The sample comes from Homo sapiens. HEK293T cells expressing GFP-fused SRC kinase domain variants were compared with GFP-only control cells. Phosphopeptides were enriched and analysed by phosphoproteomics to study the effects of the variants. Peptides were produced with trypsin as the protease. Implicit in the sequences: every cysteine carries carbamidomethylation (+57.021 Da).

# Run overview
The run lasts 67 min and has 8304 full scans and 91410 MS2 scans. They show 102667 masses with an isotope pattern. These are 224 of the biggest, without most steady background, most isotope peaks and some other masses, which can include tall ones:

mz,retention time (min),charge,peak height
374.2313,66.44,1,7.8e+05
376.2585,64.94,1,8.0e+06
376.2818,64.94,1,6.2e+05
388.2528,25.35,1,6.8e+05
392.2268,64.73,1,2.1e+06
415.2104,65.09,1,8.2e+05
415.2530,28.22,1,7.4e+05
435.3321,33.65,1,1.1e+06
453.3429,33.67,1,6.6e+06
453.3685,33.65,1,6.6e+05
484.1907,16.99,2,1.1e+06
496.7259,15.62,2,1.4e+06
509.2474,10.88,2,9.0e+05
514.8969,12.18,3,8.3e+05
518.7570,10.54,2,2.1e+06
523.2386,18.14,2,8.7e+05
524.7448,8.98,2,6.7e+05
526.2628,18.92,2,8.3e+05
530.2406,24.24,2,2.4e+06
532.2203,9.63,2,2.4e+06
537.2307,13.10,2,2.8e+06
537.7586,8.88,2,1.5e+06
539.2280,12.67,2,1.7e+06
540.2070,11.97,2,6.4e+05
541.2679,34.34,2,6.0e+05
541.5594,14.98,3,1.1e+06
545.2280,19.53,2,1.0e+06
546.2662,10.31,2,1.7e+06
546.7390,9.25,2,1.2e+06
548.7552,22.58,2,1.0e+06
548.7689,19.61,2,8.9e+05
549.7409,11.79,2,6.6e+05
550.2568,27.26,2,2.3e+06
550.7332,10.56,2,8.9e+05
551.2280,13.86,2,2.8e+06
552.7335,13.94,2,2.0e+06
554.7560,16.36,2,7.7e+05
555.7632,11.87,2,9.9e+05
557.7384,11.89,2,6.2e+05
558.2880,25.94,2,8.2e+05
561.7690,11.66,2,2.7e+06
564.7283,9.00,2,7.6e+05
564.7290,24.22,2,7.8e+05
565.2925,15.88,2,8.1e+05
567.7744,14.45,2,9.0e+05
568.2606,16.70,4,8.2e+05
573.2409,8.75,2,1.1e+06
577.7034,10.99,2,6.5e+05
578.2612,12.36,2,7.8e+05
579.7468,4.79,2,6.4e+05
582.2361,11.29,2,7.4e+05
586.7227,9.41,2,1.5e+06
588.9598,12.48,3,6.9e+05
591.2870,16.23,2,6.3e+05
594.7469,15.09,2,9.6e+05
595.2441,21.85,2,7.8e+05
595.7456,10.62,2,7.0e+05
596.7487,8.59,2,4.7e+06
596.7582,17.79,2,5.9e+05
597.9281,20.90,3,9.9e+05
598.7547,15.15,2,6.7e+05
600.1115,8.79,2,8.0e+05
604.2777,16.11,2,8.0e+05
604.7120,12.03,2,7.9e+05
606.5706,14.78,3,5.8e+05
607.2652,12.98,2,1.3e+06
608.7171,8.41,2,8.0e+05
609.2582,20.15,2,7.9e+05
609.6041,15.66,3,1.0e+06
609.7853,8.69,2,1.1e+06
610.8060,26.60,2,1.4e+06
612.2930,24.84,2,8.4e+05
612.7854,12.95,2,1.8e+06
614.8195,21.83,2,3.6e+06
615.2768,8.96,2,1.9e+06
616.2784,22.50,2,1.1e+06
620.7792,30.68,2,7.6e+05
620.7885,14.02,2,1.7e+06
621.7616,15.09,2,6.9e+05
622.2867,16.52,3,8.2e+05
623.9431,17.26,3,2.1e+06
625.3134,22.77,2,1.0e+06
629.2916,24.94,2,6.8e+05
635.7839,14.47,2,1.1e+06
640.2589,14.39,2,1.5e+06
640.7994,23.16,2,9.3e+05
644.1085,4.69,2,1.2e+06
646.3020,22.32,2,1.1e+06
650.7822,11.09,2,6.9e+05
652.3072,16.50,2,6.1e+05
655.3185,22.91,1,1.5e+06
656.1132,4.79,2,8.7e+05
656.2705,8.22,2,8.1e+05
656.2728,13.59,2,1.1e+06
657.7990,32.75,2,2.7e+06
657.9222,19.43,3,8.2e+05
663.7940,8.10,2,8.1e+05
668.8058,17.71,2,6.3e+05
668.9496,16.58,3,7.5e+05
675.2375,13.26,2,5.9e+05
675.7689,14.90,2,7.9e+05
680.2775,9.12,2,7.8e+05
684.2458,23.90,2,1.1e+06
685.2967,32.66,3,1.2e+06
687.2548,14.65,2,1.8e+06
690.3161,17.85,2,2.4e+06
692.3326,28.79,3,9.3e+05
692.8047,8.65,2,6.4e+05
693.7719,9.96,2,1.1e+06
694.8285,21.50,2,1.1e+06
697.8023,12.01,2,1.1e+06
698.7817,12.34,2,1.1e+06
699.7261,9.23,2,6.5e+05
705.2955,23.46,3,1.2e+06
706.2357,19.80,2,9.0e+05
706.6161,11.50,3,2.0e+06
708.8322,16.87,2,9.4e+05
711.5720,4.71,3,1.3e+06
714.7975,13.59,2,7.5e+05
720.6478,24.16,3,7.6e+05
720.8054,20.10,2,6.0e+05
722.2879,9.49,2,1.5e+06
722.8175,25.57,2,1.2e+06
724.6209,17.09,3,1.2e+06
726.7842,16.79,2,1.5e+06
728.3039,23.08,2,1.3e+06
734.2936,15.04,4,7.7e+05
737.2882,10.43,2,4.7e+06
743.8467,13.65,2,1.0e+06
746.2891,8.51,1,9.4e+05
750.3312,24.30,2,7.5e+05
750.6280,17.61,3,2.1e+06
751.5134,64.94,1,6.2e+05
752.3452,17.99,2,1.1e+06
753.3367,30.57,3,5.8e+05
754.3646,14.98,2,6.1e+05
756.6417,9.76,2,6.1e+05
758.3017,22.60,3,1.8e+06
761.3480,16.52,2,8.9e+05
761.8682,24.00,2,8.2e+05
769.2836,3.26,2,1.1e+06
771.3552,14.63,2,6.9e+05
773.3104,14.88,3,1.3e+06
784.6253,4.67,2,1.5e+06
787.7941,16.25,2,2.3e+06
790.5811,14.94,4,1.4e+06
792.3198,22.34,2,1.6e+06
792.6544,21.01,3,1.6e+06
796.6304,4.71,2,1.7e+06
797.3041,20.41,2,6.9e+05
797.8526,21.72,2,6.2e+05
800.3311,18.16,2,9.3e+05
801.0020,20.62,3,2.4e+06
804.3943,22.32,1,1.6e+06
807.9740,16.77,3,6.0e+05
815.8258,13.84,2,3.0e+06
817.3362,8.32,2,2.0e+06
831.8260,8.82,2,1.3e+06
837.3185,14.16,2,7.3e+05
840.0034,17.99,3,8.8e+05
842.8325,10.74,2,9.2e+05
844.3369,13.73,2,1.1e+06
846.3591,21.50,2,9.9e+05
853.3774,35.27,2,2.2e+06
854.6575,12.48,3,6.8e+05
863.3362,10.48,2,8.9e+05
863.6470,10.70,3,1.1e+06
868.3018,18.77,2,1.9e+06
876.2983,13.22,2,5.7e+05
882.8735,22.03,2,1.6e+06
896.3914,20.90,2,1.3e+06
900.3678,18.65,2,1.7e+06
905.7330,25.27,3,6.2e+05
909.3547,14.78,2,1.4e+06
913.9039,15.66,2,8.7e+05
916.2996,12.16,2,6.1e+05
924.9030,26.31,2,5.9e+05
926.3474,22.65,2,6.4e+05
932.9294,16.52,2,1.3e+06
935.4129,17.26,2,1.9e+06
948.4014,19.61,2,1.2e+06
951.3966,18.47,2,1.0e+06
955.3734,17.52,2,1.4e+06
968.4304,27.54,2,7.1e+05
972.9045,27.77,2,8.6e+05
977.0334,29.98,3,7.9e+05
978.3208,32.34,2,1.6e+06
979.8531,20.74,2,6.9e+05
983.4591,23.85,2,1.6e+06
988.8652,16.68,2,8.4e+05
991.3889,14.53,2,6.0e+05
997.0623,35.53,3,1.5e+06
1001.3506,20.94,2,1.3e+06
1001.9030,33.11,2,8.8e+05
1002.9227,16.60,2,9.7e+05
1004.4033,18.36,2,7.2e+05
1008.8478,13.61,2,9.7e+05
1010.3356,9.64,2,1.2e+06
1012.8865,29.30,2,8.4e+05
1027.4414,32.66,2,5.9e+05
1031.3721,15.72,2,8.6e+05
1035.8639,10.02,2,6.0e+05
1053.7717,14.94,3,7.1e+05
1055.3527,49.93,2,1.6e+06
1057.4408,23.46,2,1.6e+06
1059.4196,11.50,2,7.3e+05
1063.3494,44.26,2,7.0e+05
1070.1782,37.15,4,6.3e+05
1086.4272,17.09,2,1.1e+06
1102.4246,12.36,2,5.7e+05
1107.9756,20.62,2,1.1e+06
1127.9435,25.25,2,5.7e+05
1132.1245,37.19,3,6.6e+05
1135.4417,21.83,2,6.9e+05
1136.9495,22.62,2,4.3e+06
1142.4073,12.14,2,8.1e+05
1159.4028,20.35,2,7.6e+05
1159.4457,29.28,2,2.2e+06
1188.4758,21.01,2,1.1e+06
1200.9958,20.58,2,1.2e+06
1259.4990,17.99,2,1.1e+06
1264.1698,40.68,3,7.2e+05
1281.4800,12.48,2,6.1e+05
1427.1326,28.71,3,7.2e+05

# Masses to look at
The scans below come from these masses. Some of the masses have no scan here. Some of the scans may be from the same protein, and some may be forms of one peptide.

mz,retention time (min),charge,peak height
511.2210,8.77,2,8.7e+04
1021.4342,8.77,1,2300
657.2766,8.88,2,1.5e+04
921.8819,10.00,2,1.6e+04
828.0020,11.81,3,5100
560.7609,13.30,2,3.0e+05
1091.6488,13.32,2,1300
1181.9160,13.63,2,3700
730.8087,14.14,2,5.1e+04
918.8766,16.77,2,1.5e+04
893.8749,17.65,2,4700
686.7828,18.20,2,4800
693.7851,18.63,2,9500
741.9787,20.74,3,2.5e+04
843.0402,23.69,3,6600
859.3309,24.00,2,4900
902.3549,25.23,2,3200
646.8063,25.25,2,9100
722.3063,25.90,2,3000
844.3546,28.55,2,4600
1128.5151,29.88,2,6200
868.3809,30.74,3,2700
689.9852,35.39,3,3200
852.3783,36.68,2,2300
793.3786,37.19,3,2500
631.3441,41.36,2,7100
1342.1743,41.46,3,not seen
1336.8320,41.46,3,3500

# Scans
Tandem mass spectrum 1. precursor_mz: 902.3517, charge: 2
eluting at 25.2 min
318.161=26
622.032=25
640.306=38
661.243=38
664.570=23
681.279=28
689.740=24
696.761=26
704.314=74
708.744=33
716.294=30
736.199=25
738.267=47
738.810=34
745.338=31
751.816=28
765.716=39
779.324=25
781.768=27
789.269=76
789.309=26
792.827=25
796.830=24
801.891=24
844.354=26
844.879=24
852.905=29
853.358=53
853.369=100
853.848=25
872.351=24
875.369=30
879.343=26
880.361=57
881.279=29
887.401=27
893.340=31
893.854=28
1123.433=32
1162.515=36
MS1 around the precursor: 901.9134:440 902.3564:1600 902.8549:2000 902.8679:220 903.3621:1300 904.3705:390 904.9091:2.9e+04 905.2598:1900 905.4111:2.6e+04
What each peak is: y8 = 879.343; y10 = 1123.433; y14^2 = 789.269; b6 = 681.279; y12-H3PO4^2 = 661.243; y13-H3PO4^2 = 696.761; y15-H3PO4^2 = 796.830; precursor-H3PO4^2 = 853.369; precursor-H2O^2 = 893.340; precursor-NH3^2 = 893.854
Call: LLSAS(+79.97)EEDENMGGEDK 90%

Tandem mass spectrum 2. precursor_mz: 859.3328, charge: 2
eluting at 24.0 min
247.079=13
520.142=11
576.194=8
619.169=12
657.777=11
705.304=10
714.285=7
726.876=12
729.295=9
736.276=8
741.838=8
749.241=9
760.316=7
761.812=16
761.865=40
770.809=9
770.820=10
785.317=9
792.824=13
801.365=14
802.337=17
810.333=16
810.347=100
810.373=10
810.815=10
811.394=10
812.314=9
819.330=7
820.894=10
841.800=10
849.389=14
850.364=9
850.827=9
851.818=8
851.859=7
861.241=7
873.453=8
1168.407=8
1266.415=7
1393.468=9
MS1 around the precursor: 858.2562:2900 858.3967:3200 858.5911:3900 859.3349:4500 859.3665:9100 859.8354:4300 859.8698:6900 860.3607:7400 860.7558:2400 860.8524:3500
What each peak is: y12 = 1393.468; y14^2 = 810.815; b11 = 1266.415; y14-H3PO4^2 = 761.812; precursor-H3PO4^2 = 810.347; precursor-NH3^2 = 850.827
Call: PNIES(+79.97)GNEDDDASFK 45%; or PNIESGNEDDDAS(+79.97)FK 10%; or other 45%

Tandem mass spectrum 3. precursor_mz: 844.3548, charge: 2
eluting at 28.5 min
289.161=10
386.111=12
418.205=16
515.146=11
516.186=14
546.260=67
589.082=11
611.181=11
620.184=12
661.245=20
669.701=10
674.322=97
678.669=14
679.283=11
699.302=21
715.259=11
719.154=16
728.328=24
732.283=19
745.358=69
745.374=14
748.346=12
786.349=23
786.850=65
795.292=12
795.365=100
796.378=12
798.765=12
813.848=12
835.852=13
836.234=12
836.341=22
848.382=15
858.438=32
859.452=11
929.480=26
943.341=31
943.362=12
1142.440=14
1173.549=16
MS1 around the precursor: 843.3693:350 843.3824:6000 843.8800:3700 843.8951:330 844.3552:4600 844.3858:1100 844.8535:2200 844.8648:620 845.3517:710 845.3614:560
What each peak is: y2 = 289.161; y3 = 418.205; y4 = 546.260; y5 = 674.322; y6 = 745.358; y7 = 858.438; y8 = 929.480; y10 = 1173.549; b3 = 386.111; b8 = 943.341; b10 = 1142.440; y6-NH3 = 728.328; b6-H3PO4 = 661.245; b7-H3PO4 = 732.283; precursor-H3PO4^2 = 795.365
Call: AFS(+79.97)EDEALAQQENR 99%

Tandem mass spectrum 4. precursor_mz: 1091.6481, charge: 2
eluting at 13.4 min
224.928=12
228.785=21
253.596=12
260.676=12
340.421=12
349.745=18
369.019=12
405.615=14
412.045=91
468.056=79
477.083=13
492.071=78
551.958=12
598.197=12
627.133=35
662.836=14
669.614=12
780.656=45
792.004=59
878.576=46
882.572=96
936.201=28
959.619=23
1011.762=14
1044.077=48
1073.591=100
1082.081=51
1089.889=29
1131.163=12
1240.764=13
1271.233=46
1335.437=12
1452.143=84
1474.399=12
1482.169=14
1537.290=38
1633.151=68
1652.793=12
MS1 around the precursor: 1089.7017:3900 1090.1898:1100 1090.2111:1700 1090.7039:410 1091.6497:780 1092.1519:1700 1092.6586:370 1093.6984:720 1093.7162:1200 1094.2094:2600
What each peak is: b9 = 878.576; b12 = 1240.764
Call: TLAGLPLLVAYKEDEIPVLK 30%; or other 70%

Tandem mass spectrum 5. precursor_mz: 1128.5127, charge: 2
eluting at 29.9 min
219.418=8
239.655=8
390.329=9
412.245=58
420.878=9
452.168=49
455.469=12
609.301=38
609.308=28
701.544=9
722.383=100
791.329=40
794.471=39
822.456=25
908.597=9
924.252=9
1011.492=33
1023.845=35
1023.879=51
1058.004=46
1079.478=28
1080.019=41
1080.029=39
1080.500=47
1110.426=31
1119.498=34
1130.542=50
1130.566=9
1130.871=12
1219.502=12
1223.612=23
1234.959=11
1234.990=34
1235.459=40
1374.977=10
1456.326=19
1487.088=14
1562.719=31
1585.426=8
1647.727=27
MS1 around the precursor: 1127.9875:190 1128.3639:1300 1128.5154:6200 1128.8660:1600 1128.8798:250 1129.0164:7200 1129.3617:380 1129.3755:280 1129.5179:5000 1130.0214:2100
What each peak is: y6 = 791.329; y10 = 1219.502; y14 = 1647.727; b5 = 609.301; b6 = 722.383; precursor-H2O^2 = 1119.498
Call: KTS(+79.97)LVIVESADNQPETCER 55%; or KT(+79.97)SLVIVESADNQPETCER 30%

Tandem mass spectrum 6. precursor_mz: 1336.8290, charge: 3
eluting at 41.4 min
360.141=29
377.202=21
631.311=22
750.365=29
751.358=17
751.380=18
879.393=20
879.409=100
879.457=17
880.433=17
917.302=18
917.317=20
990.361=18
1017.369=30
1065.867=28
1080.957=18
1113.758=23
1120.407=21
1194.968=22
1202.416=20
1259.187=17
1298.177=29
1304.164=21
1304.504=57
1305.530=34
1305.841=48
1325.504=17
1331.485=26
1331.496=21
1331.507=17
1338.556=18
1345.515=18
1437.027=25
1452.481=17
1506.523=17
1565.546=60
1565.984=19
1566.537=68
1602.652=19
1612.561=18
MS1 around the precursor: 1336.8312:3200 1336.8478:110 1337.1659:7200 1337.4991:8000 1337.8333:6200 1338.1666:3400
What each peak is: y3 = 377.202; y7 = 917.317; y24^2 = 1452.481; y26^2 = 1565.546; b3 = 360.141; b7 = 750.365; b8 = 879.409; precursor-H3PO4^3 = 1304.164; precursor-H3PO4^3+i = 1304.504
Call: EETPPPVEPEEEEDT(+79.97)EDAGLDDWEAMAS(+79.97)DEETEK 55%; or other 45%

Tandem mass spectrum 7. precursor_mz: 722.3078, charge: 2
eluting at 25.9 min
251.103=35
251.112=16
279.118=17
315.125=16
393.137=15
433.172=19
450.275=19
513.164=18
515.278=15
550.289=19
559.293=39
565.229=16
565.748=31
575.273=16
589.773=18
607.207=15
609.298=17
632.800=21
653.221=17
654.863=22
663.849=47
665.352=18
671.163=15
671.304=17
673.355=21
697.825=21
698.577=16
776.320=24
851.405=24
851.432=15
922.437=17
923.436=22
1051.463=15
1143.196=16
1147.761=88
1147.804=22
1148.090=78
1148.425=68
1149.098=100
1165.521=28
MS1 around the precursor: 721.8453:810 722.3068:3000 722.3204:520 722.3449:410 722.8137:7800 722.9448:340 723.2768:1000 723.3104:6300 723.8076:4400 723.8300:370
What each peak is: y6 = 851.405; y7 = 922.437; y8 = 1051.463; y9 = 1165.521; b3 = 393.137; y5-NH3 = 671.304; a2 = 251.103
Call: DYNEAYNYYTK 90%

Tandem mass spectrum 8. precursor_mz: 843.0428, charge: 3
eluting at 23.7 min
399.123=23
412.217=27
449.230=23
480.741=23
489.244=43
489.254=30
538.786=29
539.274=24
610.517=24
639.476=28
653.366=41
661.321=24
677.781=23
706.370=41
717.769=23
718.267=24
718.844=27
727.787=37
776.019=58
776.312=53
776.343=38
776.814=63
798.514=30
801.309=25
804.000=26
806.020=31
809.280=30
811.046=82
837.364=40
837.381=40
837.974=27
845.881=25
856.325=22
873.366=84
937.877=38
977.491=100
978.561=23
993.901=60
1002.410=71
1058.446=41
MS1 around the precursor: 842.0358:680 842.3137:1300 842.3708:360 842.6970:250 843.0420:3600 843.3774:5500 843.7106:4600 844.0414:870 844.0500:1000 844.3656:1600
What each peak is: y14^2 = 873.366; y15^2 = 937.877; y17^2 = 1058.446; y19^3 = 776.019; b5 = 412.217; b7 = 653.366; precursor-NH3^3 = 837.364
Call: GGSPIIQEPEEPSEHREESS(+79.97)PR 25%; or GGSPIIQEPEEPS(+79.97)EHREESSPR 25%; or GGSPIIQEPEEPSEHREES(+79.97)SPR 10%; or other 40%

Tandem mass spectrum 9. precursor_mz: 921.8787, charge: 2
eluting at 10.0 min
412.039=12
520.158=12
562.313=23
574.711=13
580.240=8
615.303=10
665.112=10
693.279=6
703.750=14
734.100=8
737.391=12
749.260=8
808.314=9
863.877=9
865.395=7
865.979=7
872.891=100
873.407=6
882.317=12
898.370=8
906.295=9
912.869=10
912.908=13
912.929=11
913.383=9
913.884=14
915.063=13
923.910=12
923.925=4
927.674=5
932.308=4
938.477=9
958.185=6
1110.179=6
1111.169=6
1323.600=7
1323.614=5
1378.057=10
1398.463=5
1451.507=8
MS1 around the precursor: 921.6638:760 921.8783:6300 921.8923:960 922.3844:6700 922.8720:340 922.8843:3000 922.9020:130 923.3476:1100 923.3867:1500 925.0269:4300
What each peak is: y5 = 562.313; y13 = 1323.600; b5 = 520.158; b9 = 906.295; b9-H3PO4 = 808.314; b15-H2O = 1451.507; precursor-H3PO4^2 = 872.891; precursor-H2O^2 = 912.869; precursor-NH3^2 = 913.383; precursor-NH3^2+i = 913.884
Call: HS(+79.97)AGSGAEESNSSSTVQK 35%; or HSAGS(+79.97)GAEESNSSSTVQK 25%; or other 40%

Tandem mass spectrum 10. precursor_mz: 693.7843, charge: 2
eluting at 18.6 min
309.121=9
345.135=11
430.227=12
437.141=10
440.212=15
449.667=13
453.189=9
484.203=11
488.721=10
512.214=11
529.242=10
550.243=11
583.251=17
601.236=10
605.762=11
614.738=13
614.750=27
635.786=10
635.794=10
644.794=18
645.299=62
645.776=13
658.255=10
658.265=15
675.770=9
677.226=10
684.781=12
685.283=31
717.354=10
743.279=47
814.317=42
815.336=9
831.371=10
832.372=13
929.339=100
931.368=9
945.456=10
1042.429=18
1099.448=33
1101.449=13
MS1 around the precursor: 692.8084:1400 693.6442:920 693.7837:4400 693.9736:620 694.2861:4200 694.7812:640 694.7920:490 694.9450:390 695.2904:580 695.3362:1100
What each peak is: y4 = 512.214; y5 = 583.251; y6 = 743.279; y7 = 814.317; y8 = 929.339; y9 = 1042.429; y10 = 1099.448; y11^2 = 614.750; y12^2 = 658.265; y6-H3PO4 = 645.299; y8-H3PO4 = 831.371; b5-H2O = 440.212; precursor-H3PO4^2 = 644.794; precursor-H2O^2 = 684.781; int. AS(+79.97)PT = 437.141
Call: ASEGLDACAS(+79.97)PTK 70%; or ASEGLDACASPT(+79.97)K 25%

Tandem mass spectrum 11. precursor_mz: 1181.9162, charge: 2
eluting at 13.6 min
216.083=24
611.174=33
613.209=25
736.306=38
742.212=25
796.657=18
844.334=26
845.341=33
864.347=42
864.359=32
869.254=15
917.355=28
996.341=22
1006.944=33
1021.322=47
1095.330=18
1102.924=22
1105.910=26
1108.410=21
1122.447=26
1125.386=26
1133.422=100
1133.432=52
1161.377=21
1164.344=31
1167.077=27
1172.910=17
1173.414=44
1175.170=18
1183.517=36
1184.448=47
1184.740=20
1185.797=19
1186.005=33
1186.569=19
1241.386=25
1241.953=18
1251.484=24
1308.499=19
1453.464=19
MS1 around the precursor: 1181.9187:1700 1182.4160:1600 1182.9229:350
What each peak is: y8 = 864.359; y10 = 1122.447; y11 = 1251.484; y12 = 1308.499; b5 = 611.174; b7 = 869.254; b11 = 1241.386; b10-NH3 = 1095.330; precursor-H2O^2 = 1172.910; precursor-NH3^2 = 1173.414
Call: EQGS(+79.97)EEEGEGEEEEEEGGESK 60%; or other 40%

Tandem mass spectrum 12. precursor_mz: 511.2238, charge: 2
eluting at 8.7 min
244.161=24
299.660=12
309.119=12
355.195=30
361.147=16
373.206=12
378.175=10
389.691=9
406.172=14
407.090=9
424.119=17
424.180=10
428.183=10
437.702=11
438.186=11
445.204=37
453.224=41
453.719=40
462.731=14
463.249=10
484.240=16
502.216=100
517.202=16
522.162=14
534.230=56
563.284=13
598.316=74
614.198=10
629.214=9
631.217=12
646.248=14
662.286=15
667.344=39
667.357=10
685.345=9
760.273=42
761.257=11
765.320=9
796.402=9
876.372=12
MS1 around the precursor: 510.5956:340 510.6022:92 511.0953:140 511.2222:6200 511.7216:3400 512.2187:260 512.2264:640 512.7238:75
What each peak is: y2 = 244.161; y3 = 373.206; y5 = 598.316; y5^2 = 299.660; y6 = 765.320; b3 = 424.119; y3-H2O = 355.195; y4-NH3 = 484.240; y6-H3PO4 = 667.344; y7-H2O^2 = 438.186; b3-NH3 = 407.090; b5-H2O = 631.217; b6-H2O = 760.273; b6-NH3 = 761.257; precursor-H2O^2 = 502.216
Call: QQS(+79.97)PQEPK 95%

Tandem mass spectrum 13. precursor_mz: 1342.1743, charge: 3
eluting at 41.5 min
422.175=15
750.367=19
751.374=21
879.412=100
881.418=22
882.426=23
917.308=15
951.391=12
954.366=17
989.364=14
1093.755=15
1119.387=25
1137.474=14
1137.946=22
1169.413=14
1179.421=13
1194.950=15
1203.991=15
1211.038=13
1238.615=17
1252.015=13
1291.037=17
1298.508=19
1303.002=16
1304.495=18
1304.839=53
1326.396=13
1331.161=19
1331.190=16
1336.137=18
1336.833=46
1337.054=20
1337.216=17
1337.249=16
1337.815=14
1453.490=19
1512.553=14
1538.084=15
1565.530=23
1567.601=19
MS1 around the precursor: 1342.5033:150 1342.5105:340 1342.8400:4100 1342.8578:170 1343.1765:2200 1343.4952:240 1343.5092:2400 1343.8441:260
What each peak is: y7 = 917.308; b7 = 750.367; b8 = 879.412; precursor-H2O^3 = 1336.137
Call: EETPPPVEPEEEEDT(+79.97)EDAGLDDWEAM(+15.99)AS(+79.97)DEETEK 30%; or EETPPPVEPEEEEDT(+79.97)EDAGLDDWEAM(+15.99)ASDEET(+79.97)EK 20%; or EETPPPVEPEEEEDTEDAGLDDWEAM(+15.99)AS(+79.97)DEET(+79.97)EK 5%; or other 45%

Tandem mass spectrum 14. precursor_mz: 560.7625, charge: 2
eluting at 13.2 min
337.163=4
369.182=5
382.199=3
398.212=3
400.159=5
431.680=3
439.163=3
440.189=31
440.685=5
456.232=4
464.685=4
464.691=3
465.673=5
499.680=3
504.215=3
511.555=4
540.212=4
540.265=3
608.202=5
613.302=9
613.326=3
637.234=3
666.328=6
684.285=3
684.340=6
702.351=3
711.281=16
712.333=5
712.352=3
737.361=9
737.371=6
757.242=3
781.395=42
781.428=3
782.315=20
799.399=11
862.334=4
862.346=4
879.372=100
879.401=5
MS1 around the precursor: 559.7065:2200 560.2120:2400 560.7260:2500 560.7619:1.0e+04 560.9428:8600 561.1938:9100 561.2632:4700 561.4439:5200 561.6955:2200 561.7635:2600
What each peak is: y3 = 439.163; y4 = 540.212; y6 = 711.281; y7 = 782.315; y8 = 879.372; y8^2 = 440.189; y9^2 = 504.215; y5-NH3 = 637.234; y6-H3PO4 = 613.302; y7-H3PO4 = 684.340; y8-H3PO4 = 781.395; y8-NH3 = 862.346; y8-NH3^2 = 431.680; int. PAGNTS(+79.97) = 608.202
Call: IQPAGNTS(+79.97)PR 95%

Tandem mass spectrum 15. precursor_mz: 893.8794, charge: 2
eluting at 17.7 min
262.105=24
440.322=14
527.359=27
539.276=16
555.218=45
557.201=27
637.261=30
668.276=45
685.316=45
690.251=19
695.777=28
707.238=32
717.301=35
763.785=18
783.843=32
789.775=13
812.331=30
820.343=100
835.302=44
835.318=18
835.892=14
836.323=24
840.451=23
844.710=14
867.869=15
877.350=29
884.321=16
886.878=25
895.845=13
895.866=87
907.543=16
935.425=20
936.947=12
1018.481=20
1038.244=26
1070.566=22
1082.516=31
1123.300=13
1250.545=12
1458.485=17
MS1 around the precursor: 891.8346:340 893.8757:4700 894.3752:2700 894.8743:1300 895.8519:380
What each peak is: y2 = 262.105; y6 = 707.238; y7 = 835.302; b4 = 440.322; b5 = 527.359; b14^2 = 820.343; y12-NH3 = 1458.485; y14-H2O^2 = 835.318; b8-NH3 = 935.425
Call: VVLKSDT(+79.97)EQSEDNNE 45%; or VVLKS(+79.97)DTEQSEDNNE 35%; or VVLKSDTEQS(+79.97)EDNNE 10%

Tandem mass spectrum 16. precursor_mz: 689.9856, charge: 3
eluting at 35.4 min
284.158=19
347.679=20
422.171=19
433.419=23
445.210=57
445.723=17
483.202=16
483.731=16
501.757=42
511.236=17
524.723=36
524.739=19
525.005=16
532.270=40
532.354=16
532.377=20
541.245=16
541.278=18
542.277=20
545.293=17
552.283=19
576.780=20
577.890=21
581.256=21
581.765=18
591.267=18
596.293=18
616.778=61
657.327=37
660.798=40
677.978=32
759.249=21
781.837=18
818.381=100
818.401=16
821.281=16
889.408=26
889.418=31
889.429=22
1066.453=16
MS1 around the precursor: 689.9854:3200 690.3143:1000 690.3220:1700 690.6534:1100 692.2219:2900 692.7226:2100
What each peak is: y6 = 818.381; y7 = 889.418; y7^2 = 445.210; y8^2 = 501.757; y9^2 = 552.283; b9^2 = 483.202; b10 = 1066.453; b10-H2O^2 = 524.723; b11-H3PO4^2 = 541.278; b11-H2O^2 = 581.256; b11-NH3^2 = 581.765; b12-H2O^2 = 616.778; b13-NH3^2 = 660.798; precursor-H3PO4^3 = 657.327
Call: AKS(+79.97)PTPESSTIASY(+79.97)VTLR 30%; or AKSPT(+79.97)PESSTIASY(+79.97)VTLR 15%; or other 55%

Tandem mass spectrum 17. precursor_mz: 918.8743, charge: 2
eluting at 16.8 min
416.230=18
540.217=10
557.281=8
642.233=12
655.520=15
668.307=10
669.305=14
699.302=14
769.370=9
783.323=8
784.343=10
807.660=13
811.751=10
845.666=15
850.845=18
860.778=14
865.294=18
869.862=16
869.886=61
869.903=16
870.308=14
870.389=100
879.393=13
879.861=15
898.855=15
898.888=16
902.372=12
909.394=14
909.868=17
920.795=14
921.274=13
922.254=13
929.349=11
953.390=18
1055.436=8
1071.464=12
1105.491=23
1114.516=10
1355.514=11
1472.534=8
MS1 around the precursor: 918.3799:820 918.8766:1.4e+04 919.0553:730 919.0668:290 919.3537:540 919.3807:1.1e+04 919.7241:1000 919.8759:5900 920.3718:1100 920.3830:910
What each peak is: y4 = 416.230; y13 = 1355.514; b7 = 668.307; b8 = 783.323; y11-H3PO4 = 1071.464; b10-H2O = 953.390; precursor-H3PO4^2 = 869.886; precursor-H2O^2 = 909.868; precursor-H3PO4^2+i = 870.389
Call: HGSLSADDSTPDAS(+79.97)PGSR 40%; or HGSLSADDST(+79.97)PDASPGSR 10%; or HGSLSADDS(+79.97)TPDASPGSR 5%; or other 45%

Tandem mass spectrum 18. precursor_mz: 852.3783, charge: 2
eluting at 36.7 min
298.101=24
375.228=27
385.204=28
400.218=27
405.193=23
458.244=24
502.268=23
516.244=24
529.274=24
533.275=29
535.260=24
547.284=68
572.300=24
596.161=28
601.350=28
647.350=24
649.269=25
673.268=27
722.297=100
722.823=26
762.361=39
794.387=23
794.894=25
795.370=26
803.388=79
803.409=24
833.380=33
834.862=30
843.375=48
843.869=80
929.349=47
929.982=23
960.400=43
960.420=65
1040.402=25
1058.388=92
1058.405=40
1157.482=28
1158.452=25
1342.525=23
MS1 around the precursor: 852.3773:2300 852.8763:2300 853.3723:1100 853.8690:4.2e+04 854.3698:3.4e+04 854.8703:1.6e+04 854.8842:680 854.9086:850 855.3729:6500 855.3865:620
What each peak is: y3 = 405.193; y5 = 649.269; y6 = 762.361; y7 = 929.349; y8 = 1058.388; y9 = 1157.482; y11 = 1342.525; y12^2 = 722.297; b5 = 547.284; y8-H3PO4 = 960.420; y8-H2O = 1040.402; b4-H2O = 458.244; b5-H2O = 529.274; precursor-H3PO4^2 = 803.388; precursor-H2O^2 = 843.375; precursor-NH3^2 = 843.869
Call: LFTNAVES(+79.97)LDEEEK 99%

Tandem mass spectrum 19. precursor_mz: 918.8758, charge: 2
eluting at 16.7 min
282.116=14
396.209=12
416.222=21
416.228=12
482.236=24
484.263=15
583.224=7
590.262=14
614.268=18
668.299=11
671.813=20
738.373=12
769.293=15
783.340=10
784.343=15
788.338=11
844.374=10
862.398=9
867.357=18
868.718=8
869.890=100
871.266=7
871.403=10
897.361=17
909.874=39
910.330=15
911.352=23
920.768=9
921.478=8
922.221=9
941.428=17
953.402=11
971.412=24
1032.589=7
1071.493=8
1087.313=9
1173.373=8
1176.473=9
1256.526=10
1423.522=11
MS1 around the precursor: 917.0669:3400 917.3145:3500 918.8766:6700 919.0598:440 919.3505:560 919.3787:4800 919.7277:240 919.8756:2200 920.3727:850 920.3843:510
What each peak is: y4 = 416.228; y5 = 583.224; y7 = 769.293; b3 = 282.116; b5 = 482.236; b7 = 668.299; b8 = 783.340; b10 = 971.412; b10-H2O = 953.402; precursor-H3PO4^2 = 869.890; precursor-H2O^2 = 909.874
Call: HGSLSADDSTPDAS(+79.97)PGSR 85%; or other 15%

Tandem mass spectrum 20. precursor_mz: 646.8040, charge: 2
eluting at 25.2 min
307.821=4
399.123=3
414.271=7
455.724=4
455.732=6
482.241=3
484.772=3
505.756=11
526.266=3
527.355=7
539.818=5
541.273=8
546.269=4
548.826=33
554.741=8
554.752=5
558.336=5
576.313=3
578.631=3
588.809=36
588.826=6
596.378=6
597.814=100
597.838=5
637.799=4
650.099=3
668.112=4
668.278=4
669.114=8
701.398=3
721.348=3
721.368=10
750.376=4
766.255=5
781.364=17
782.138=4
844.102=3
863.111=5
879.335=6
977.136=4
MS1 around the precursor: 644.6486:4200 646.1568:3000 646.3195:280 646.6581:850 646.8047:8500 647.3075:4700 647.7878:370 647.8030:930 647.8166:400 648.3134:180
What each peak is: y6 = 766.255; y7 = 879.335; y9^2 = 554.741; b4 = 414.271; b5 = 527.355; y6-H3PO4 = 668.278; y7-H3PO4 = 781.364; y9-H3PO4^2 = 505.756; y10-H3PO4^2 = 541.273; b6-H3PO4 = 596.378; precursor-H3PO4^2 = 597.814; precursor-H2O^2 = 637.799
Call: LATKLS(+79.97)SS(+79.97)LGR 45%; or LATKLS(+79.97)S(+79.97)SLGR 30%; or LATKLSS(+79.97)S(+79.97)LGR 20%

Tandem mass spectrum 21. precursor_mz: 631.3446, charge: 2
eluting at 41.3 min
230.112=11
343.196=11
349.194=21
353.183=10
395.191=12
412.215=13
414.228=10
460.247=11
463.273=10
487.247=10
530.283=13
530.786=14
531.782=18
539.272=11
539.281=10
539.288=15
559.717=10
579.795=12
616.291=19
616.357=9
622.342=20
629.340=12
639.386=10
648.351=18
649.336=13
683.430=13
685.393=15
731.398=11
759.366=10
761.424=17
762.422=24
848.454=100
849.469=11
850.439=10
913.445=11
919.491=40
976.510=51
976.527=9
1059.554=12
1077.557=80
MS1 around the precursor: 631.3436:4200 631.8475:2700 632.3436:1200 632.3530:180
What each peak is: y3 = 349.194; y6 = 648.351; y7 = 761.424; y8 = 848.454; y9 = 919.491; y9^2 = 460.247; y10 = 976.510; y11 = 1077.557; y11^2 = 539.281; b4 = 343.196; b5 = 414.228; b8 = 685.393; y11-H2O = 1059.554; y11-H2O^2 = 530.283; precursor-H2O^2 = 622.342; int. TGA = 230.112; y11-H2O^2+i = 530.786
Call: AITGASLADIMAK 99%

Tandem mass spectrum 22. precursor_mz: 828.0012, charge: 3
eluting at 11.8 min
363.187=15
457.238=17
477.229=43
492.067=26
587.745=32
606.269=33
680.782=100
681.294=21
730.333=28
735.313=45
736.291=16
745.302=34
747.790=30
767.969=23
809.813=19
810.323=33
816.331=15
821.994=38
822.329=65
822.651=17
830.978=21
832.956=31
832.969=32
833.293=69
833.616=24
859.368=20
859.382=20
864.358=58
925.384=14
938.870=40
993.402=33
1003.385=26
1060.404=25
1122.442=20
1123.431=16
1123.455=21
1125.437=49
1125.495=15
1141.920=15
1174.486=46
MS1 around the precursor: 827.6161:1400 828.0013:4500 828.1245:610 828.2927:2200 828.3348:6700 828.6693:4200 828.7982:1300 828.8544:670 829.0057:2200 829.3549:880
What each peak is: y3 = 363.187; y5 = 477.229; y6 = 606.269; y7 = 735.313; y8 = 864.358; y9 = 993.402; y10 = 1122.442; y14^2 = 747.790; y21^2 = 1141.920; b4 = 457.238; b7 = 730.333; b8 = 859.382; b11 = 1174.486; b11^2 = 587.745; b13^2 = 680.782; b14^2 = 745.302; b15^2 = 809.813; b17^2 = 938.870; b18^2 = 1003.385; b20^2 = 1060.404; b14-H2O^2 = 736.291; precursor-H2O^3 = 821.994; precursor-NH3^3 = 822.329; y10+i = 1123.455
Call: KAEQGSEEEGEGEEEEEEGGESK 99%

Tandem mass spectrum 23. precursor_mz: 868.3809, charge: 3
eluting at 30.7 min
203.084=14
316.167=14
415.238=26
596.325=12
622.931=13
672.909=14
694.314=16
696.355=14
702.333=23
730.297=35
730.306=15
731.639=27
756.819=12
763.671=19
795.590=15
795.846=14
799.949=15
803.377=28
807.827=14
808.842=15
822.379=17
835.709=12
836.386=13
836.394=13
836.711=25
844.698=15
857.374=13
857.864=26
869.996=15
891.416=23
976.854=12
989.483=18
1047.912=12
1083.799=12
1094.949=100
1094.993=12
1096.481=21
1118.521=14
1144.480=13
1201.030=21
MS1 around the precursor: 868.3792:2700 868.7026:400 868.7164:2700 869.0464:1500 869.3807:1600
What each peak is: y6 = 702.333; y7 = 803.377; y9 = 989.483; y10 = 1118.521; y19^2 = 1094.949; y20^2 = 1144.480; y21^2 = 1201.030; y22^3 = 844.698; b2 = 203.084; b3 = 316.167; b4 = 415.238; b14^2 = 807.827; b15^2 = 857.374; b13-H3PO4^2 = 694.314; precursor-H3PO4^3 = 835.709
Call: AMIVPSS(+79.97)PSKT(+79.97)PEEVSTPAEEEK 45%; or AMIVPSS(+79.97)PS(+79.97)KTPEEVSTPAEEEK 15%; or AMIVPSSPS(+79.97)KT(+79.97)PEEVSTPAEEEK 10%; or AMIVPS(+79.97)S(+79.97)PSKTPEEVSTPAEEEK 10%; or other 20%

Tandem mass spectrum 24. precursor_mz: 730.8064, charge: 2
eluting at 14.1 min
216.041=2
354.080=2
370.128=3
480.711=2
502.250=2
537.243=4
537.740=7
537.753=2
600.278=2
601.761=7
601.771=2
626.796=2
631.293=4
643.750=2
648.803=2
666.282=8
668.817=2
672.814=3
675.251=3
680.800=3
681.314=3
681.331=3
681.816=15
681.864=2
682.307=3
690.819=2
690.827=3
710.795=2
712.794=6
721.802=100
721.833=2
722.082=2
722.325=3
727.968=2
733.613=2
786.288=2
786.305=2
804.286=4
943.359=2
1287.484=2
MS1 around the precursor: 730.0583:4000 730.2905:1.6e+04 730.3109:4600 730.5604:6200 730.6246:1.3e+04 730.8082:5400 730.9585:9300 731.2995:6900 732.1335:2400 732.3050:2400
What each peak is: y4 = 675.251; y5 = 804.286; y7^2 = 537.243; y8^2 = 601.761; y9^2 = 666.282; b9^2 = 643.750; y5-H2O = 786.288; y6-NH3 = 943.359; b3-H2O = 370.128; precursor-H3PO4^2 = 681.816; precursor-H2O^2 = 721.802; immonium Y(ph) = 216.041
Call: EEELREY(+79.97)QER 99%

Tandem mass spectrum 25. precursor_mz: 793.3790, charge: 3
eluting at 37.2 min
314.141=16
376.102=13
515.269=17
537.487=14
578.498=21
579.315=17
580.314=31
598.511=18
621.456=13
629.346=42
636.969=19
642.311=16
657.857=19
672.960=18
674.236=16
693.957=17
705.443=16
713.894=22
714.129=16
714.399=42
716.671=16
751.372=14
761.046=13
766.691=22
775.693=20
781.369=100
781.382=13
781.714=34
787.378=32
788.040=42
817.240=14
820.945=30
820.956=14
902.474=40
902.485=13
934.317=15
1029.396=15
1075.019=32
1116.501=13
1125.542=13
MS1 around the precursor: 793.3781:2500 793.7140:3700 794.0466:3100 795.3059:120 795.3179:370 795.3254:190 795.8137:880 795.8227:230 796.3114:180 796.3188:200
What each peak is: y9^2 = 515.269; y10^2 = 579.315; y13^2 = 713.894; y15^2 = 820.945; y16^2 = 902.474; b19^2 = 1116.501; b7-H2O = 934.317; precursor-H2O^3 = 787.378
Call: ETTY(+79.97)YDVLGVKPNATQEELK 65%; or ET(+79.97)TYYDVLGVKPNATQEELK 15%; or ETT(+79.97)YYDVLGVKPNATQEELK 10%; or other 10%

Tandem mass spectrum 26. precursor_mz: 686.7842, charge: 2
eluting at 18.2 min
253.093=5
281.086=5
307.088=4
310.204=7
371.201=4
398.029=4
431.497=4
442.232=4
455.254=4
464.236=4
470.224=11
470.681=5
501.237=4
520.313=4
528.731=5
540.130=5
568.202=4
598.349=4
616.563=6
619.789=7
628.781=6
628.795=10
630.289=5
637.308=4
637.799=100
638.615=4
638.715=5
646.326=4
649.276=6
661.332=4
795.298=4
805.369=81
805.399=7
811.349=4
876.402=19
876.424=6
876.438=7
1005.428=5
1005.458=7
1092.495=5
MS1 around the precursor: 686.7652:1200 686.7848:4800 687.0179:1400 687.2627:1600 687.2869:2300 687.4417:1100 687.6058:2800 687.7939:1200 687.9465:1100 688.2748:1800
What each peak is: y7 = 805.369; y8 = 876.402; y9 = 1005.458; y10 = 1092.495; b2 = 281.086; b5 = 568.202; b5-H3PO4 = 470.224; b8-H3PO4 = 811.349; a2 = 253.093; precursor-H3PO4^2 = 637.799
Call: S(+79.97)LSEAPEDTSTR 85%; or other 15%

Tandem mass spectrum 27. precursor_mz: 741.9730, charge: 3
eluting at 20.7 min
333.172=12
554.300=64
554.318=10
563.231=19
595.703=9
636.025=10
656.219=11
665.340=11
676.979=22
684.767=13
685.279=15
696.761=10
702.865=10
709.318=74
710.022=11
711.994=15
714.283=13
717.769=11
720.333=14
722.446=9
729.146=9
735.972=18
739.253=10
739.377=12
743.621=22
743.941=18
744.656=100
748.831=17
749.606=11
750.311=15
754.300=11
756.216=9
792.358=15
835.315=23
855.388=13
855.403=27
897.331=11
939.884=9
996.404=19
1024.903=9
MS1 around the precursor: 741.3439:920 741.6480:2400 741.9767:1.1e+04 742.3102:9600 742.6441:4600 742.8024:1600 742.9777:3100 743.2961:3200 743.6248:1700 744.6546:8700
What each peak is: y5 = 554.300; y8 = 855.403; b7 = 897.331; b8 = 996.404; b9^2 = 563.231; b11^2 = 684.767; b14^2 = 835.315; b18^2 = 1024.903; y6-H2O = 665.340; y6-H2O^2 = 333.172; precursor-NH3^3 = 735.972
Call: MREDYDSVEQDGDEPGPQR selected as M+1 75%; or MREDYDSVEQ(+0.98)DGDEPGPQR 10%; or other 15%

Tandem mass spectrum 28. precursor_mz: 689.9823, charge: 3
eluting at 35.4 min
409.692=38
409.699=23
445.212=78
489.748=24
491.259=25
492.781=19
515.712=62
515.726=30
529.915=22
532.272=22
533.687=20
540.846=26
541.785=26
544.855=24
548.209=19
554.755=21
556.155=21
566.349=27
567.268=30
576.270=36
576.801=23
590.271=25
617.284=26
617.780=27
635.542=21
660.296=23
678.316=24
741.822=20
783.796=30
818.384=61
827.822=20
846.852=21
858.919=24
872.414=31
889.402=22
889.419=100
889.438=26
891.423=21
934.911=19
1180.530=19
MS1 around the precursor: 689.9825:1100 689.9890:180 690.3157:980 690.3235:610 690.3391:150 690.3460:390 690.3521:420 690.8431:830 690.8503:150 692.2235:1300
What each peak is: y6 = 818.384; y6^2 = 409.692; y7 = 889.419; y7^2 = 445.212; y16^2 = 934.911; b11^2 = 590.271; b5-NH3 = 548.209; b12-H3PO4^2 = 576.801; b12-NH3^2 = 617.284; b13-H2O^2 = 660.296; b14-H3PO4^2 = 741.822
Call: AKS(+79.97)PTPESSTIASY(+79.97)VTLR 25%; or AKSPT(+79.97)PESSTIASY(+79.97)VTLR 20%; or AKSPTPESS(+79.97)TIASY(+79.97)VTLR 5%; or AKSPTPES(+79.97)STIASY(+79.97)VTLR 5%; or other 45%

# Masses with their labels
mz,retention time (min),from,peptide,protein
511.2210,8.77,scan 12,QQS(+79.97)PQEPK,LIMA1
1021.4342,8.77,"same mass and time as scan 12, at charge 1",QQS(+79.97)PQEPK,LIMA1
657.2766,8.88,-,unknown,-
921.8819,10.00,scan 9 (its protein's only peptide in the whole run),HS(+79.97)AGSGAEESNSSSTVQK (only a guess),"C1orf174, if the peptide is right (rests on one peptide)"
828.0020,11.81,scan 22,KAEQGSEEEGEGEEEEEEGGESK,ABCF1
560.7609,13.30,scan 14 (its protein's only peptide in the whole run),IQPAGNTS(+79.97)PR,CSNK1E (rests on one peptide)
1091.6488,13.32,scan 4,TLAGLPLLVAYKEDEIPVLK (only a guess),"EIF5B, if the peptide is right"
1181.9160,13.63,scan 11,EQGS(+79.97)EEEGEGEEEEEEGGESK (uncertain),"ABCF1, if the peptide is right"
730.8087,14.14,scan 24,EEELREY(+79.97)QER,EIF3A
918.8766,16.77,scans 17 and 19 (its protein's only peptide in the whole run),HGSLSADDSTPDAS(+79.97)PGSR,C2CD4C (rests on one peptide)
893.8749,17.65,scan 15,VVLKSDT(+79.97)EQSEDNNE (site uncertain),ANK2
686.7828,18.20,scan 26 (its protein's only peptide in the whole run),S(+79.97)LSEAPEDTSTR,EIF2D (rests on one peptide)
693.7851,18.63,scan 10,ASEGLDACAS(+79.97)PTK (site uncertain),ZNF516
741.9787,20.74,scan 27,MREDYDSVEQDGDEPGPQR selected as M+1 (uncertain),RBM8A
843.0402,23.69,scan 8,GGSPIIQEPEEPSEHREESS(+79.97)PR (only a guess),"ANK2, if the peptide is right"
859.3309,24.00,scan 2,PNIES(+79.97)GNEDDDASFK (only a guess),"EIF5B, if the peptide is right"
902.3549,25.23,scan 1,LLSAS(+79.97)EEDENMGGEDK,BRWD3
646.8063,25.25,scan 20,LATKLS(+79.97)SS(+79.97)LGR (site uncertain),RTKN
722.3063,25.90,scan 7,DYNEAYNYYTK,DNAJC7
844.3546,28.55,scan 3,AFS(+79.97)EDEALAQQENR,ARHGAP39
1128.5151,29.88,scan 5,KTS(+79.97)LVIVESADNQPETCER (site uncertain),ANK2
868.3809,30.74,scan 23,AMIVPSS(+79.97)PSKT(+79.97)PEEVSTPAEEEK (only a guess),"ANK2, if the peptide is right"
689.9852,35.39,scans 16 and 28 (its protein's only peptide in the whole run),AKS(+79.97)PTPESSTIASY(+79.97)VTLR (only a guess),"PLEKHA5, if the peptide is right (rests on one peptide)"
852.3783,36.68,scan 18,LFTNAVES(+79.97)LDEEEK,MIS18BP1
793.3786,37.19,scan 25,ETTY(+79.97)YDVLGVKPNATQEELK (site uncertain),DNAJA1
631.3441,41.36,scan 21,AITGASLADIMAK,RPL24
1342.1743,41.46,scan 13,EETPPPVEPEEEEDT(+79.97)EDAGLDDWEAM(+15.99)AS(+79.97)DEETEK (only a guess),"EIF5B, if the peptide is right"
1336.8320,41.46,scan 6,EETPPPVEPEEEEDT(+79.97)EDAGLDDWEAMAS(+79.97)DEETEK (uncertain),"EIF5B, if the peptide is right"

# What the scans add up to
- Scans 5 and 15: 2 peptides of Ankyrin-2 (ANK2, Q01484). These scans cover residues 3843-3861 and 3943-3957 of its 3957 residues. Scans 8 and 23 may belong here too.